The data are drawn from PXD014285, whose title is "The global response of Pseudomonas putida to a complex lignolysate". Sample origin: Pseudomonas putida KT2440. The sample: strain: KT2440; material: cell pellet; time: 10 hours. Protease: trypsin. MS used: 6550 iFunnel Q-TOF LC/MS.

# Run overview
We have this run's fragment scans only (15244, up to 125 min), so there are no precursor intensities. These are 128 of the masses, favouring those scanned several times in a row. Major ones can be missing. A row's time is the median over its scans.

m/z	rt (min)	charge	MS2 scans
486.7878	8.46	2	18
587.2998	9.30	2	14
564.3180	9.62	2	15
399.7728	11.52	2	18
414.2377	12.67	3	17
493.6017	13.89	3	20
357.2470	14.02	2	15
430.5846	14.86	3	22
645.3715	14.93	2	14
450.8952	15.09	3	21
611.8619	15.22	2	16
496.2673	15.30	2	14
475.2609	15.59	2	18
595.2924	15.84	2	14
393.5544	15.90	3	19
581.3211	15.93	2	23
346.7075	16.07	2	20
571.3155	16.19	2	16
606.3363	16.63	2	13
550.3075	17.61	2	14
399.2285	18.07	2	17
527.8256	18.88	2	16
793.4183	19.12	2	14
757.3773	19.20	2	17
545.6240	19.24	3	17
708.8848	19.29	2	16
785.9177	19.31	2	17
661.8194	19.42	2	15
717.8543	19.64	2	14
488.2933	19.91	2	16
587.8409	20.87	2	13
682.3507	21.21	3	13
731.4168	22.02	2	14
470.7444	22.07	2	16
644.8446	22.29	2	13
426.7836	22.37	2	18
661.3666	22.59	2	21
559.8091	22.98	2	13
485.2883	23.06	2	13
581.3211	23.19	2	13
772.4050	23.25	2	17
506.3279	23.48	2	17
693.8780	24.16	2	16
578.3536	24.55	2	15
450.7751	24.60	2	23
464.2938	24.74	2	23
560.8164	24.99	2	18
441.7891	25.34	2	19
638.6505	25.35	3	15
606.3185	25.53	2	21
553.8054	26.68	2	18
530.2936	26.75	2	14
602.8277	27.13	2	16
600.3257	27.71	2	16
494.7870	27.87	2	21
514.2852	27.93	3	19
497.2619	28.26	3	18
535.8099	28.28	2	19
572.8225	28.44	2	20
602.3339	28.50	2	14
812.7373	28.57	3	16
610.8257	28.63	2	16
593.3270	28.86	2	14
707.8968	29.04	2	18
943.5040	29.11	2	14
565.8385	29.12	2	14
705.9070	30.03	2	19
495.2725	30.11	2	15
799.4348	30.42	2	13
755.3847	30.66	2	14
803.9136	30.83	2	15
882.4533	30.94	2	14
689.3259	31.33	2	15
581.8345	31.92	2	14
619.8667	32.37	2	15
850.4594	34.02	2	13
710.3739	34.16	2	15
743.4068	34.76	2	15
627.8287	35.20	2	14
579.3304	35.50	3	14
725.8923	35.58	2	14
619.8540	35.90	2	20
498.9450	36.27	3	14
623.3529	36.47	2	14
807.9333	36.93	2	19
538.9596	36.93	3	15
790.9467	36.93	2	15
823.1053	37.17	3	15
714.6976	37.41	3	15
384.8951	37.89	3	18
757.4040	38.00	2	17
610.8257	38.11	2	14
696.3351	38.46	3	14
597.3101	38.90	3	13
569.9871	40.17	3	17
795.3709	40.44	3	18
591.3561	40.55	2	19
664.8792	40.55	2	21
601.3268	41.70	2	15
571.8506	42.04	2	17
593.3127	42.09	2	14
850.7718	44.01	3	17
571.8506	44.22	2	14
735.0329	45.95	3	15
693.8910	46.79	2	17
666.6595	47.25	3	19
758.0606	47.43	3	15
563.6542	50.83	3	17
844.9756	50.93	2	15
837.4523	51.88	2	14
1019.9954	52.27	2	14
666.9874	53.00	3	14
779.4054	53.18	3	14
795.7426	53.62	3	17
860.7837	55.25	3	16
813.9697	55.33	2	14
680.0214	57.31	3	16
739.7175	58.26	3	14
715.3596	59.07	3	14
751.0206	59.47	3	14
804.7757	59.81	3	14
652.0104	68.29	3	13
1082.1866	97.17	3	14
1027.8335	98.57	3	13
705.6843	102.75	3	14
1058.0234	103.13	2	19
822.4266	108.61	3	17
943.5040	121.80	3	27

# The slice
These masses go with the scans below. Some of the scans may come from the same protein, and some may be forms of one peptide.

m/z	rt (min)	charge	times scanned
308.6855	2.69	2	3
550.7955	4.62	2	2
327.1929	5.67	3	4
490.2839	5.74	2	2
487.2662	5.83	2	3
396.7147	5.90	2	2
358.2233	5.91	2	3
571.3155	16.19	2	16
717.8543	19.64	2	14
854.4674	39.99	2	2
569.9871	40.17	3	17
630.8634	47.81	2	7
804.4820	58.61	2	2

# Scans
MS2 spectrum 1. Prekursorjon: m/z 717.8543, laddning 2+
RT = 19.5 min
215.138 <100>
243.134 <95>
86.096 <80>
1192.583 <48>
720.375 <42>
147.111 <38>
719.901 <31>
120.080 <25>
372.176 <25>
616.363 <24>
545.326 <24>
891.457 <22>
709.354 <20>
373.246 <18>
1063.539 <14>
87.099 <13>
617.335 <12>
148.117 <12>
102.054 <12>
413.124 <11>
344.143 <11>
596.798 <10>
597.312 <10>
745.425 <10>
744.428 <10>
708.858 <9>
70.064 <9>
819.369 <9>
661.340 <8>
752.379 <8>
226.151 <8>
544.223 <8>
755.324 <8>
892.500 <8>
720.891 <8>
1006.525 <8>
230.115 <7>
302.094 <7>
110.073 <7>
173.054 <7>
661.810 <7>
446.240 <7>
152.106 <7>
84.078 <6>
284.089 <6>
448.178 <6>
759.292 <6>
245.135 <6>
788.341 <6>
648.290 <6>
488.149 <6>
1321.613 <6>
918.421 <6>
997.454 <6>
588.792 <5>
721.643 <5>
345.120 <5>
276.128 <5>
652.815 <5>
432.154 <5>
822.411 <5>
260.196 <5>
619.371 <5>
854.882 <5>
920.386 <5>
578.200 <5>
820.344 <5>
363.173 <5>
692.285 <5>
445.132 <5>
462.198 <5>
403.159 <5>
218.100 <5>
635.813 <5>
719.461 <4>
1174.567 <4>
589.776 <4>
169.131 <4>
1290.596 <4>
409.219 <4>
Peaks accounted for: 86.096 is imm. L/I; 87.099 is imm. L/I iso1; 102.054 is imm. E; 120.080 is imm. F; 147.111 is y1; 173.054 is internal GD; 215.138 is a2; 243.134 is b2; 260.196 is y2; 372.176 is b3; 448.178 is internal GDFQ; 462.198 is internal DFQA; 544.223 is b5; 545.326 is y5; 596.798 is y11^2; 616.363 is y6; 708.858 is precursor-H2O^2; 709.354 is precursor-NH3^2; 744.428 is y7; 1006.525 is y9; 1063.539 is y10; 1174.567 is y11-H2O; 1192.583 is y11; 1321.613 is y12
Candidate peptides:
* LEEGDFQAGDLIK (prob. 99%)
Protein: Large ribosomal subunit protein uL3 (rplC, Q88QN5)

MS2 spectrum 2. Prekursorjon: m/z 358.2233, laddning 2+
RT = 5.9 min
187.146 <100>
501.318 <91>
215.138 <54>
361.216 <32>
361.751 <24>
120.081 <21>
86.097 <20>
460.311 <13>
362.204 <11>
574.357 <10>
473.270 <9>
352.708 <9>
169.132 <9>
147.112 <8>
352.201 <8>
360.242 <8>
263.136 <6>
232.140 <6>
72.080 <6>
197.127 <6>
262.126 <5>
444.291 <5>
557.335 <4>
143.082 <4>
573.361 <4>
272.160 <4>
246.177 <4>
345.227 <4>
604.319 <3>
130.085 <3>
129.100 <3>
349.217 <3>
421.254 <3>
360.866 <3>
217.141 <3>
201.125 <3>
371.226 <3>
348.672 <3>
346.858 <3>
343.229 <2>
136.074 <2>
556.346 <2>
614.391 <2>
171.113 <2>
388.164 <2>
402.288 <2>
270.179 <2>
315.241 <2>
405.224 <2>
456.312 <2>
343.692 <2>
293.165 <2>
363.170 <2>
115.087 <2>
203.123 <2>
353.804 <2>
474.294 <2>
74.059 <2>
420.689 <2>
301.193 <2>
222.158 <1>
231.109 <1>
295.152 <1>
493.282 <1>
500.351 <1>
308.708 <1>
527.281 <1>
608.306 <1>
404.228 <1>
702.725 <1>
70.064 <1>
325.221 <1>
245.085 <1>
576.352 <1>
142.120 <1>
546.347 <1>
Peaks accounted for: 72.080 is imm. V; 74.059 is a1; 86.097 is imm. L/I; 171.113 is internal IG; 187.146 is a2; 197.127 is b2-H2O; 215.138 is b2; 232.140 is y2; 270.179 is internal IGV; 272.160 is b3; 345.227 is y3; 349.217 is precursor-H2O^2; 371.226 is b4; 444.291 is y4; 501.318 is y5; 614.391 is y6
Candidate peptides:
* TIGVIGR (prob. 95%)
Protein: Large ribosomal subunit protein uL3 (rplC, Q88QN5)

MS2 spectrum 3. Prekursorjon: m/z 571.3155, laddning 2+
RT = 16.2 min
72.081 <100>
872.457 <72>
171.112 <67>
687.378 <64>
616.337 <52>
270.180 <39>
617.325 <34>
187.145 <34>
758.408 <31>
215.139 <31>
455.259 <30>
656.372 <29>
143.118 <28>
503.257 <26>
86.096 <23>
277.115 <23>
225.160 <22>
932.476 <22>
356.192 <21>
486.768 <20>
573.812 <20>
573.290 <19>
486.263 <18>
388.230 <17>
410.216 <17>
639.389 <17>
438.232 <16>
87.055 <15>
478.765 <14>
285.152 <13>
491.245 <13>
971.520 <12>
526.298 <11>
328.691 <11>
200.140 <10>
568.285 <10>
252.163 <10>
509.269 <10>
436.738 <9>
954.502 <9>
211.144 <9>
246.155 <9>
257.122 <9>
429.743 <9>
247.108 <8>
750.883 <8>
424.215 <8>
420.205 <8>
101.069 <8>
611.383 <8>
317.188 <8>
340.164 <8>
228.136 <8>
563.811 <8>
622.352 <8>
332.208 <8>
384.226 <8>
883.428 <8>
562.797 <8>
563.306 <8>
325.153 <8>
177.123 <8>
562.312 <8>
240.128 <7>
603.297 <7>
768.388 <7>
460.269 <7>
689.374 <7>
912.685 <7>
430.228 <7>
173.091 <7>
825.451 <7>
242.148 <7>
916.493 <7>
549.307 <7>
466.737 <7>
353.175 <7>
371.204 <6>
Peaks accounted for: 72.081 is imm. V; 86.096 is imm. L/I; 87.055 is imm. N; 143.118 is a2; 171.112 is b2; 246.155 is y2; 257.122 is internal NAA; 270.180 is b3; 317.188 is y3; 356.192 is internal VNAA; 371.204 is y4-NH3; 384.226 is b4; 388.230 is y4; 436.738 is y9^2; 438.232 is b5-NH3; 455.259 is b5; 486.263 is y10^2; 486.768 is y10^2 iso1; 503.257 is y5; 509.269 is b6-NH3; 526.298 is b6; 562.312 is precursor-H2O^2; 562.797 is precursor-NH3^2; 611.383 is a7; 616.337 is y6; 622.352 is b7-NH3; 639.389 is b7; 687.378 is y7; 758.408 is y8; 825.451 is b9; 872.457 is y9; 954.502 is y10-NH3; 971.520 is y10
Candidate peptides:
* GLVNAALDAAAR (prob. 99%)
Protein: Pyrroline-5-carboxylate reductase (proC, Q88GE6)

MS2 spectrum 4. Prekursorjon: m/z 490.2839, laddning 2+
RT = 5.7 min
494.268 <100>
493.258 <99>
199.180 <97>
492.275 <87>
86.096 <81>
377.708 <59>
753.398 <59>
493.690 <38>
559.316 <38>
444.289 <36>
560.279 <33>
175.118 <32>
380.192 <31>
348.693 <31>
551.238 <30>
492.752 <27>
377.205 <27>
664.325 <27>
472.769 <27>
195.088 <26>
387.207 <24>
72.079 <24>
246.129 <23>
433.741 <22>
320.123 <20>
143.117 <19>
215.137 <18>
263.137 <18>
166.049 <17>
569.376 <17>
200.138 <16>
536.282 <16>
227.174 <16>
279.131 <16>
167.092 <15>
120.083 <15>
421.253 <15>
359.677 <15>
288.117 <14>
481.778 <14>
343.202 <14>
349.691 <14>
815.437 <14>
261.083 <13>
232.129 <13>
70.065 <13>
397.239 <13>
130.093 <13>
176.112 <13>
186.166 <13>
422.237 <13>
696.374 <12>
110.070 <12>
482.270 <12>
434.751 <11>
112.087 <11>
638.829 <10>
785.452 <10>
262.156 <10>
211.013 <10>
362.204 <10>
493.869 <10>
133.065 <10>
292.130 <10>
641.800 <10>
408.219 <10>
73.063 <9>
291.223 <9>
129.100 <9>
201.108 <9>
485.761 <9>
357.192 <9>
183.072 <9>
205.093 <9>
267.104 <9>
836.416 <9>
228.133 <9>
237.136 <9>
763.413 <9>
Peaks accounted for: 72.079 is imm. V; 86.096 is imm. L/I; 110.070 is imm. H; 112.087 is imm. R-NH3; 175.118 is y1; 199.180 is a2; 227.174 is b2; 348.693 is y6^2; 377.205 is y7^2; 421.253 is b4; 433.741 is y8^2; 444.289 is y4; 481.778 is precursor-NH3^2; 536.282 is b5; 559.316 is y5; 696.374 is y6; 753.398 is y7
Candidate peptides:
* LLGHDAVVR (prob. 99%)
Protein: Pyrroline-5-carboxylate reductase (proC, Q88GE6)

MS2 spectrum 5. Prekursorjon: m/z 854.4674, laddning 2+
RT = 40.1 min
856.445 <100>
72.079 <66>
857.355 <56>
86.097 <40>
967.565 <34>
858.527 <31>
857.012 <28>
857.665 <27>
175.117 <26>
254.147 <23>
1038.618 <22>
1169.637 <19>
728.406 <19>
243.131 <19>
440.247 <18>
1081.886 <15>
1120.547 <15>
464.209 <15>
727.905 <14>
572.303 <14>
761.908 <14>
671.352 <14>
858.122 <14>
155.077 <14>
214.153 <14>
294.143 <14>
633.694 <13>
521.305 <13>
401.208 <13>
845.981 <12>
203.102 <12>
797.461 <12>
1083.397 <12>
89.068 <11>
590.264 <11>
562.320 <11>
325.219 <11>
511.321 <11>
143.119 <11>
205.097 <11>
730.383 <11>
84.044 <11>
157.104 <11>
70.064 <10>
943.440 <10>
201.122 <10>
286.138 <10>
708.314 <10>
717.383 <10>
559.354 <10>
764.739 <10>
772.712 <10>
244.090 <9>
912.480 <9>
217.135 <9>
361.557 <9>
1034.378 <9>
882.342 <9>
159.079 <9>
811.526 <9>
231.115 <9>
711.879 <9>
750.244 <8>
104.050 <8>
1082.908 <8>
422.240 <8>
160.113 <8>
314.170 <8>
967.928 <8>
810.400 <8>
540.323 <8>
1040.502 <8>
Peaks accounted for: 70.064 is imm. P; 72.079 is imm. V; 86.097 is imm. L/I; 104.050 is imm. M; 155.077 is b2; 175.117 is y1; 254.147 is b3; 422.240 is b5-H2O; 440.247 is b5; 521.305 is b6-H2O; 559.354 is y5; 727.905 is y14^2; 728.406 is y14^2 iso1; 797.461 is y7; 967.565 is y9; 1169.637 is y11
Candidate peptides:
* GPVVSVMAGITHATLVR (prob. 90%)
Protein: Pyrroline-5-carboxylate reductase (proC, Q88GE6)

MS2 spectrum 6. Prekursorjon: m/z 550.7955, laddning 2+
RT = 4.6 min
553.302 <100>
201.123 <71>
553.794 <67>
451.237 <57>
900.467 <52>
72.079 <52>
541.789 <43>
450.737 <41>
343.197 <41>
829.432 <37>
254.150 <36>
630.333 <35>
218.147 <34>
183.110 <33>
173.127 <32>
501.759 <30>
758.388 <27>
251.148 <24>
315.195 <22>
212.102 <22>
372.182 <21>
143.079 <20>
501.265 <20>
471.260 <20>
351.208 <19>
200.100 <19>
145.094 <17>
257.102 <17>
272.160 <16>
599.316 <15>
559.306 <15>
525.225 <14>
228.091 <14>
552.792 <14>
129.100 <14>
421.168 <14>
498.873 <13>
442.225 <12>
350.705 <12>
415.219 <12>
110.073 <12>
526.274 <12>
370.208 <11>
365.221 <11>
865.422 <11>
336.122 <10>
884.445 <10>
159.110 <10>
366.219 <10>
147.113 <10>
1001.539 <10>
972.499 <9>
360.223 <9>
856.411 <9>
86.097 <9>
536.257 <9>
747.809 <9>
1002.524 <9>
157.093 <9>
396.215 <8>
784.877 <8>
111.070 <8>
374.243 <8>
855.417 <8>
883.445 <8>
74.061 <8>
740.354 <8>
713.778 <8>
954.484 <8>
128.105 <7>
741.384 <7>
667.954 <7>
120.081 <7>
Peaks accounted for: 72.079 is imm. V; 74.061 is imm. T; 110.073 is imm. H; 120.081 is imm. F; 147.113 is y1; 173.127 is a2; 183.110 is b2-H2O; 201.123 is b2; 218.147 is y2; 254.150 is b3-H2O; 272.160 is b3; 343.197 is b4; 365.221 is y3; 415.219 is y8^2; 442.225 is b9^2; 450.737 is y9^2; 471.260 is b5; 501.265 is y10^2; 541.789 is precursor-H2O^2; 559.306 is y5; 599.316 is b7; 630.333 is y6; 758.388 is y7; 829.432 is y8; 865.422 is b9-H2O; 883.445 is b9; 900.467 is y9; 954.484 is b10
Candidate peptides:
* VTAAQAGHFAK (prob. 90%)
Protein: Large ribosomal subunit protein uL3 (rplC, Q88QN5)

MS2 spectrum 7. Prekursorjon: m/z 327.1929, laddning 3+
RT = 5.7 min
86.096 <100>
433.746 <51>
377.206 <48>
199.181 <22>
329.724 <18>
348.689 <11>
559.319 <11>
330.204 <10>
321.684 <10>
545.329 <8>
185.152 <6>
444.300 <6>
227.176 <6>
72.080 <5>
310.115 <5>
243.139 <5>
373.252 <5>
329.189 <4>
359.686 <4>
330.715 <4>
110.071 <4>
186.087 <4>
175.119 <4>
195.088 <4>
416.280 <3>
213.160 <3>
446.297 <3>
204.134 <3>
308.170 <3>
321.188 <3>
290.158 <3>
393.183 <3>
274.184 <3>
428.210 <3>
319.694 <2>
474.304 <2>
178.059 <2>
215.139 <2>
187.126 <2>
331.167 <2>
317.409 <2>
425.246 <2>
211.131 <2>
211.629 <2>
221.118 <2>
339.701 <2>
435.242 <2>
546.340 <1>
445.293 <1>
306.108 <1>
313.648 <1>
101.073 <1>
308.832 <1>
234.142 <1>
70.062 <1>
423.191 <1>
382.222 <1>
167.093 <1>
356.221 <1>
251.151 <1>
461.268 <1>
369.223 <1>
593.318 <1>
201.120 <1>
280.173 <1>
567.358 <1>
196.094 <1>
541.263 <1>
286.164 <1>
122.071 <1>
The same neutral mass as scan 4, at another charge and at about the same time. The peaks in common include scan 4's b2, y1, y4, y5, y6^2, y7^2 and y8^2.
Peaks accounted for: 72.080 is imm. V; 86.096 is imm. L/I; 110.071 is imm. H; 167.093 is internal GH-CO; 175.119 is y1; 195.088 is internal GH; 199.181 is a2; 211.131 is b4^2; 227.176 is b2; 274.184 is y2; 308.170 is internal LGH; 310.115 is internal GHD; 321.188 is precursor-H2O^3; 348.689 is y6^2; 373.252 is y3; 377.206 is y7^2; 433.746 is y8^2; 444.300 is y4; 559.319 is y5
Candidate peptides:
* LLGHDAVVR (prob. 99%)
Protein: Pyrroline-5-carboxylate reductase (proC, Q88GE6)

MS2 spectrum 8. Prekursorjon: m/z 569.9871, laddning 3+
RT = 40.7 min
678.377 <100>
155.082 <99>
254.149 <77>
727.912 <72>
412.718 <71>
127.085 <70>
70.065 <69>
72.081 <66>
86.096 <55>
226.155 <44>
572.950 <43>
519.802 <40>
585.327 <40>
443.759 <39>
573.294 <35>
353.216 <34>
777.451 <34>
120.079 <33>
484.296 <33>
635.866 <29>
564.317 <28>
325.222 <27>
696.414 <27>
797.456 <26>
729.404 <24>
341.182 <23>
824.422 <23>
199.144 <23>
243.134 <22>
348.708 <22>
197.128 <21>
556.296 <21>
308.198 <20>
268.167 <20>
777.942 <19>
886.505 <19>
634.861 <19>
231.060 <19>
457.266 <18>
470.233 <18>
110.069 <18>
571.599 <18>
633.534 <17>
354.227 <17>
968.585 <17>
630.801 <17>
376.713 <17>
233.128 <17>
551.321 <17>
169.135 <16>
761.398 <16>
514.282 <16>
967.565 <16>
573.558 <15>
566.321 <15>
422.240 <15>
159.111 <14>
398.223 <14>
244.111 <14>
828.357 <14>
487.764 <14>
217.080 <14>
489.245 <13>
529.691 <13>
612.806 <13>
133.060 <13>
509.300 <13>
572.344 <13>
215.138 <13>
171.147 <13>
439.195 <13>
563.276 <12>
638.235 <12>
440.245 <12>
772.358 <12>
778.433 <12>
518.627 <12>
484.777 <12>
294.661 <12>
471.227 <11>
Same neutral mass as scan 5, at another charge. The peaks in common include that scan's b2, b3, b5, y7, y9 and y14^2.
Peaks accounted for: 70.065 is imm. P; 72.081 is imm. V; 86.096 is imm. L/I; 110.069 is imm. H; 127.085 is a2; 155.082 is b2; 169.135 is internal PV-CO; 171.147 is internal VV-CO; 197.128 is internal PV; 199.144 is internal VV; 215.138 is internal IT; 226.155 is a3; 254.149 is b3; 325.222 is a4; 348.708 is y6^2; 353.216 is b4; 422.240 is b5-H2O; 440.245 is b5; 484.296 is y9^2; 519.802 is y10^2; 564.317 is precursor-NH3^3; 585.327 is y11^2; 634.861 is y12^2; 678.377 is y13^2; 696.414 is y6; 727.912 is y14^2; 777.451 is y15^2; 797.456 is y7; 967.565 is y9
Candidate peptides:
* GPVVSVMAGITHATLVR (prob. 99%)
Protein: Pyrroline-5-carboxylate reductase (proC, Q88GE6)

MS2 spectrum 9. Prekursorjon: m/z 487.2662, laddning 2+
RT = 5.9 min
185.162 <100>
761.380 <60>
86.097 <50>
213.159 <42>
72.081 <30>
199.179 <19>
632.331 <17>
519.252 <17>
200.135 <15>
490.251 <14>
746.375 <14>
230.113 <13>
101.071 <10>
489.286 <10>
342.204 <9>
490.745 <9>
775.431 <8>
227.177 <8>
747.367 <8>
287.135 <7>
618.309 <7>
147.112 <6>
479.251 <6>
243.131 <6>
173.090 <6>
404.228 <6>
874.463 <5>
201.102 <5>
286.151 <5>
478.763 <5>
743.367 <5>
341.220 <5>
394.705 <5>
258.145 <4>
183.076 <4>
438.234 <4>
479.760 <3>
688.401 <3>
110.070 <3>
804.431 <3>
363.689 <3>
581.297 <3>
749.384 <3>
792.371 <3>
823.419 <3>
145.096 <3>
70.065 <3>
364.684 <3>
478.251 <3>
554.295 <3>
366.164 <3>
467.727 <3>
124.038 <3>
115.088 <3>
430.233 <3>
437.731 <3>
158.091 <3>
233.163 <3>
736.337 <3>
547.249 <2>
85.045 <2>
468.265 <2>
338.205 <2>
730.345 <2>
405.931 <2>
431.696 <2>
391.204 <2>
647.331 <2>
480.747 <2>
Peaks accounted for: 72.081 is imm. V; 86.097 is imm. L/I; 101.071 is imm. Q; 158.091 is y1-NH3; 185.162 is a2; 213.159 is b2; 230.113 is internal TQ; 286.151 is y2-NH3; 342.204 is b3; 404.228 is y3; 437.731 is y7^2; 478.763 is precursor-NH3^2; 519.252 is y4; 632.331 is y5; 743.367 is y6-H2O; 761.380 is y6; 874.463 is y7
Candidate peptides:
* VIEIDTQR (prob. 99%)
Protein: Pyrroline-5-carboxylate reductase (proC, Q88GE6)

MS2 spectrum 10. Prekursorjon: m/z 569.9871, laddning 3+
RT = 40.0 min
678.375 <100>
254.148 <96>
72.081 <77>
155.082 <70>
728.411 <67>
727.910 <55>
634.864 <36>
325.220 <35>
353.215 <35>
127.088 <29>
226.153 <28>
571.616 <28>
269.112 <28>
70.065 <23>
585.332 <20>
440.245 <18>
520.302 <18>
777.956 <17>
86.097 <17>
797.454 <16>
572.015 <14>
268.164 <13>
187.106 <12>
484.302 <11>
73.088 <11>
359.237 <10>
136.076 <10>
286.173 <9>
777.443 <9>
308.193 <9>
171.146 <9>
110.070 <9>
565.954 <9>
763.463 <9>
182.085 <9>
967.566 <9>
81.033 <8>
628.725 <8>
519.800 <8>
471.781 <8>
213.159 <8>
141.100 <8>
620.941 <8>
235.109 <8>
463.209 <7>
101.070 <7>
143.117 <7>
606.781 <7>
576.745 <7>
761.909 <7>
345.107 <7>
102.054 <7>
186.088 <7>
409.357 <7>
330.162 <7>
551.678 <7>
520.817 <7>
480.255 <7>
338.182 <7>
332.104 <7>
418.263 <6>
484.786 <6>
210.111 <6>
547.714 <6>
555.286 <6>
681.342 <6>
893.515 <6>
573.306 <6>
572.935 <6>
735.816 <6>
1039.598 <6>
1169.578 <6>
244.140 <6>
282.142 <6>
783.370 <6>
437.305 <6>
Same precursor as scan 8. Shared peaks include scan 8's y7, y9, y10^2, y11^2, y12^2, y13^2, y14^2 and y15^2.
Peaks accounted for: 70.065 is imm. P; 72.081 is imm. V; 86.097 is imm. L/I; 110.070 is imm. H; 127.088 is a2; 155.082 is b2; 187.106 is internal VS; 213.159 is internal LV; 226.153 is a3; 254.148 is b3; 268.164 is internal VVS-H2O; 286.173 is internal VVS; 325.220 is a4; 353.215 is b4; 440.245 is b5; 519.800 is y10^2; 585.332 is y11^2; 634.864 is y12^2; 678.375 is y13^2; 727.910 is y14^2; 728.411 is y14^2 iso1; 777.443 is y15^2; 797.454 is y7; 893.515 is y8-NH3; 967.566 is y9
Candidate peptides:
* GPVVSVMAGITHATLVR (prob. 99%)
Protein: Pyrroline-5-carboxylate reductase (proC, Q88GE6)

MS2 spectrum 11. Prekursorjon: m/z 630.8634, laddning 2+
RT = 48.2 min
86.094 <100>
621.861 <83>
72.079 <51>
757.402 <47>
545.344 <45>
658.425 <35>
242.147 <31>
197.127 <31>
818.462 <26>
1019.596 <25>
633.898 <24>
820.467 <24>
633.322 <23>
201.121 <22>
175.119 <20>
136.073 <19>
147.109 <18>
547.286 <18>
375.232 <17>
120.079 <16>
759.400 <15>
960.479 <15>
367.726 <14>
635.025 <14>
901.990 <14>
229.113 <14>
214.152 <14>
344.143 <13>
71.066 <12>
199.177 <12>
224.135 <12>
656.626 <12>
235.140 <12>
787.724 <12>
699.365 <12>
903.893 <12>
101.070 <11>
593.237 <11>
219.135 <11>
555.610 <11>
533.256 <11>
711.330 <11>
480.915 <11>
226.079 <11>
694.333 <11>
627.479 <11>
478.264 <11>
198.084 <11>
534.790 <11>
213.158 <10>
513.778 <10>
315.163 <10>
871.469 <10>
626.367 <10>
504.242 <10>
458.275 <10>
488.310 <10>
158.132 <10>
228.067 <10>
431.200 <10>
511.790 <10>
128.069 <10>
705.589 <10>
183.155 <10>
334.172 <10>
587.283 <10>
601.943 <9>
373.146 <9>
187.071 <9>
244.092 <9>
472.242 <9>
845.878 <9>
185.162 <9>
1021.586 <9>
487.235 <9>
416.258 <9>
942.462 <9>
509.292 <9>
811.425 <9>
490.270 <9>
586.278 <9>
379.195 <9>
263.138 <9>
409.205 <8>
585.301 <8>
Peaks accounted for: 72.079 is imm. V; 86.094 is imm. L/I; 101.070 is a1; 120.079 is imm. F; 175.119 is y1; 214.152 is a2; 224.135 is b2-H2O; 242.147 is b2; 375.232 is y3; 488.310 is y4; 504.242 is b4; 545.344 is y5; 585.301 is b5-H2O; 586.278 is b5-NH3; 621.861 is precursor-H2O^2; 658.425 is y6; 699.365 is b6-NH3; 1019.596 is y9
Candidate peptides:
* QIFDVIGLSLR (prob. 99%)
Protein: Pyrroline-5-carboxylate reductase (proC, Q88GE6)

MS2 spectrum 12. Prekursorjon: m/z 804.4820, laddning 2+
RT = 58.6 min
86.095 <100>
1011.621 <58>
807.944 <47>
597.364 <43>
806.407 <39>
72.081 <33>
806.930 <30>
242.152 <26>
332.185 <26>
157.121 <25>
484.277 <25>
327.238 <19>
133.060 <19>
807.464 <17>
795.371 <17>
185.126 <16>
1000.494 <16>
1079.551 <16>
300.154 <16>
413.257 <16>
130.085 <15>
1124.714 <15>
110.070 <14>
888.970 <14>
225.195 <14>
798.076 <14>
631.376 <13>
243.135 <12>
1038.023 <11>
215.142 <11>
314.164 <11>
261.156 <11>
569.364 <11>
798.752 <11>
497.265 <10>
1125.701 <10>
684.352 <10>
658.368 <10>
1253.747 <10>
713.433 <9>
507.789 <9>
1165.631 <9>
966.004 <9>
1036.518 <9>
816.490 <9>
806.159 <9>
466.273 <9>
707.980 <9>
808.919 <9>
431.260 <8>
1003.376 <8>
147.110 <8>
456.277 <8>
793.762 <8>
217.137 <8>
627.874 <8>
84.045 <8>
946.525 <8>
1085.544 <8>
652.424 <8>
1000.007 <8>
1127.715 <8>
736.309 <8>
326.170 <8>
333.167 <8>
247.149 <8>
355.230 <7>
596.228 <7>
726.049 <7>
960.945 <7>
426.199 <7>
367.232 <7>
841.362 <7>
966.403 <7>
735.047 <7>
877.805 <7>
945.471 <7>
Peaks accounted for: 72.081 is imm. V; 84.045 is imm. E-H2O; 86.095 is imm. L/I; 130.085 is y1-NH3; 147.110 is y1; 185.126 is b2; 242.152 is b3; 261.156 is y2; 300.154 is internal GLE; 327.238 is a4; 355.230 is b4; 431.260 is y4; 466.273 is b5-H2O; 484.277 is b5; 569.364 is a6; 597.364 is b6; 631.376 is y6; 1011.621 is y10; 1124.714 is y11; 1253.747 is y12
Candidate peptides:
* ALGLELPVALTVVANK (prob. 99%)
Protein: Sarcosine oxidase subunit gamma (soxG, Q88R08)

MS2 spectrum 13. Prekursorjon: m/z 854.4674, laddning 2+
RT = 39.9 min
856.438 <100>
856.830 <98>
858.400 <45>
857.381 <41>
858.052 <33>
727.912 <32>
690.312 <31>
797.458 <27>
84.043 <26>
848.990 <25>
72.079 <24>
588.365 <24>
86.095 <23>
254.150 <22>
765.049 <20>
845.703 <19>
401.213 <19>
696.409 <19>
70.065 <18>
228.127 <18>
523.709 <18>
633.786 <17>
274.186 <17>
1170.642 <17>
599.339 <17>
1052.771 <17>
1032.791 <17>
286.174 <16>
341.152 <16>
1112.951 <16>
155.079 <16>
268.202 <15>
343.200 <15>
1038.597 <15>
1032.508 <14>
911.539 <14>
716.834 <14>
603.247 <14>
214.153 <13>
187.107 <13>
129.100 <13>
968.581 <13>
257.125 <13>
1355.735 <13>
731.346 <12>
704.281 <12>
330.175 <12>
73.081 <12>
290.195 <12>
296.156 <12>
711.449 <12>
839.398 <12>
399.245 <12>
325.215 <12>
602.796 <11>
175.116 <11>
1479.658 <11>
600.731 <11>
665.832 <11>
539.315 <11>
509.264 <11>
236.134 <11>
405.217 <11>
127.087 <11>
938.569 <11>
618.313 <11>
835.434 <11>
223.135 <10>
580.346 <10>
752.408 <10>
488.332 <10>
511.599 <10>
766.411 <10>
Same precursor as scan 5 and at about the same time. Shared peaks include that scan's b2, b3, y1, y7 and y14^2.
Peaks accounted for: 70.065 is imm. P; 72.079 is imm. V; 86.095 is imm. L/I; 127.087 is a2; 155.079 is b2; 175.116 is y1; 236.134 is b3-H2O; 254.150 is b3; 274.186 is y2; 539.315 is b6; 696.409 is y6; 727.912 is y14^2; 797.458 is y7; 1038.597 is y10; 1355.735 is y13
Candidate peptides:
* GPVVSVMAGITHATLVR (prob. 90%)
Protein: Pyrroline-5-carboxylate reductase (proC, Q88GE6)

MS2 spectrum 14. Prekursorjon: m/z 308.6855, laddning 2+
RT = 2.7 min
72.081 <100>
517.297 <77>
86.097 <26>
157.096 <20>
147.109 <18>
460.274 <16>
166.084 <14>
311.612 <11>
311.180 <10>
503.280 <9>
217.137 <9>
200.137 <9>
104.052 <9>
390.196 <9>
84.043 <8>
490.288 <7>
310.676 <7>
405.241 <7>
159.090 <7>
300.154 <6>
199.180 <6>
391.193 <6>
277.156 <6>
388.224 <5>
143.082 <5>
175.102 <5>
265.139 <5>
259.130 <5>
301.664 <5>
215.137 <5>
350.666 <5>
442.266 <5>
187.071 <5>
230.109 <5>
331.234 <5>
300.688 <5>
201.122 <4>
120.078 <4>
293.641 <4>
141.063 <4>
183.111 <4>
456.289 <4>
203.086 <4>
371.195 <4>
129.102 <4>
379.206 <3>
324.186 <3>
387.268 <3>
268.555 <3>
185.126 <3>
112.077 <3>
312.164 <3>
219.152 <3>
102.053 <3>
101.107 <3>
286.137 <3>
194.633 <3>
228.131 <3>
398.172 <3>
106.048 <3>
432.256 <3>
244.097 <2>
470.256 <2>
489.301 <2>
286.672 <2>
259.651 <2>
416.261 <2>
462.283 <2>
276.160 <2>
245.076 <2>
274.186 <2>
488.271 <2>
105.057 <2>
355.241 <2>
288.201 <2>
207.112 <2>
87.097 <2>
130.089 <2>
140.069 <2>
Peaks accounted for: no ion series assigned
Candidate peptides: not identified

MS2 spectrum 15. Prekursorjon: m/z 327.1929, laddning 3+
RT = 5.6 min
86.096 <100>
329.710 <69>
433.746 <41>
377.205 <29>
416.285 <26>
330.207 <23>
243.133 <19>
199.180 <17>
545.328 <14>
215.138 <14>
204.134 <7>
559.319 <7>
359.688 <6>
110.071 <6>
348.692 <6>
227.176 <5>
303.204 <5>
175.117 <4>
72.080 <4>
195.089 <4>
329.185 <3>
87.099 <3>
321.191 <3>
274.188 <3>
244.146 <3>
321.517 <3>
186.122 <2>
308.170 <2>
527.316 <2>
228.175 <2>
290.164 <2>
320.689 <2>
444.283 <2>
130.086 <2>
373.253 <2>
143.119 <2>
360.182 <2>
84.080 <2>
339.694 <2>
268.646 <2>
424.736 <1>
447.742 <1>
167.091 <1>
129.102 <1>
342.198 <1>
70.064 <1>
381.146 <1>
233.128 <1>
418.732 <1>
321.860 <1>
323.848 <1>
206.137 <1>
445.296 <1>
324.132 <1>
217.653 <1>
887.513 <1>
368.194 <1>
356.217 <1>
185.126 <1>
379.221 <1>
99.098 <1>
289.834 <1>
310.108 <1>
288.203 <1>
Same precursor as scan 7 and at about the same time. The peaks in common include that scan's b2, y1, y2, y3, y5, y6^2, y7^2 and y8^2.
Peaks accounted for: 72.080 is imm. V; 86.096 is imm. L/I; 87.099 is imm. L/I iso1; 110.071 is imm. H; 167.091 is internal GH-CO; 175.117 is y1; 195.089 is internal GH; 199.180 is a2; 227.176 is b2; 268.646 is b5^2; 274.188 is y2; 308.170 is internal LGH; 321.191 is precursor-H2O^3; 321.517 is precursor-NH3^3; 324.132 is internal HDA; 348.692 is y6^2; 368.194 is y7-H2O^2; 373.253 is y3; 377.205 is y7^2; 424.736 is y8-H2O^2; 433.746 is y8^2; 559.319 is y5
Candidate peptides:
* LLGHDAVVR (prob. 99%)
Protein: Pyrroline-5-carboxylate reductase (proC, Q88GE6)

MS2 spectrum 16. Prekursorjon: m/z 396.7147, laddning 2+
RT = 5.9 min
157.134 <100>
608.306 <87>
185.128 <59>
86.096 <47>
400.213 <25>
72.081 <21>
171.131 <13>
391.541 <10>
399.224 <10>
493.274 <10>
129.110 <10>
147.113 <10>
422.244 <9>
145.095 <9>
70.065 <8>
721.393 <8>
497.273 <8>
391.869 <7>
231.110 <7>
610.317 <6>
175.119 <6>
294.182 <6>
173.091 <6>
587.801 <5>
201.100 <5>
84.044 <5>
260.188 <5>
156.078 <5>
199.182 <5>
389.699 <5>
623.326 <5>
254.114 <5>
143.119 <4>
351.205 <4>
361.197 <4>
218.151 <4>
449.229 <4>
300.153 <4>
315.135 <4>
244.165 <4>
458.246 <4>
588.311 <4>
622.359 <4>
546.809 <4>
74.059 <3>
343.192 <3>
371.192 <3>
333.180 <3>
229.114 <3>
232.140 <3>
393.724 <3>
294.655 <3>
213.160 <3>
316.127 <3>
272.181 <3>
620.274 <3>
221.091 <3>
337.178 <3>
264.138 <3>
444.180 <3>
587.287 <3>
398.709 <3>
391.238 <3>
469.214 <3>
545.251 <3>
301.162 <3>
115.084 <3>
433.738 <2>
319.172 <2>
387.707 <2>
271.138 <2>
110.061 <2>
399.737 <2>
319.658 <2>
Peaks accounted for: 86.096 is imm. L/I; 147.113 is y1; 157.134 is a2; 185.128 is b2; 294.182 is y2; 300.153 is b3; 351.205 is y3; 361.197 is y7^2; 371.192 is b4; 387.707 is precursor-H2O^2; 422.244 is y4; 493.274 is y5; 608.306 is y6; 721.393 is y7
Candidate peptides:
* ALDAAGFK (prob. 99%)
Protein: Pyrroline-5-carboxylate reductase (proC, Q88GE6)

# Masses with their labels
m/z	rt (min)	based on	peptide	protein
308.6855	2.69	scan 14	unknown	-
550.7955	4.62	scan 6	VTAAQAGHFAK	rplC
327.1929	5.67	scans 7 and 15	LLGHDAVVR	proC
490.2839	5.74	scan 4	LLGHDAVVR	proC
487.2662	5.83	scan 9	VIEIDTQR	proC
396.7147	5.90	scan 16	ALDAAGFK	proC
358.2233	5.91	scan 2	TIGVIGR	rplC
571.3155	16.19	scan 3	GLVNAALDAAAR	proC
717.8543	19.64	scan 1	LEEGDFQAGDLIK	rplC
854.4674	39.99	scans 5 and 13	GPVVSVMAGITHATLVR	proC
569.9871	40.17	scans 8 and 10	GPVVSVMAGITHATLVR	proC
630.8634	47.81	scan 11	QIFDVIGLSLR	proC
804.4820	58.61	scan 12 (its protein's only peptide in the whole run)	ALGLELPVALTVVANK	soxG (rests on one peptide)

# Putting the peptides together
- Scans 1, 2 and 6: 3 peptides of Large ribosomal subunit protein uL3 (rplC, Q88QN5). These scans cover residues 2-8, 61-71 and 85-97 of its 211 residues.
- Scans 3, 4, 5, 7, 8, 9, 10, 11, 13, 15 and 16: 6 peptides of Pyrroline-5-carboxylate reductase (proC, Q88GE6). These scans cover residues 32-39, 87-112, 144-154 and 238-257 of its 264 residues.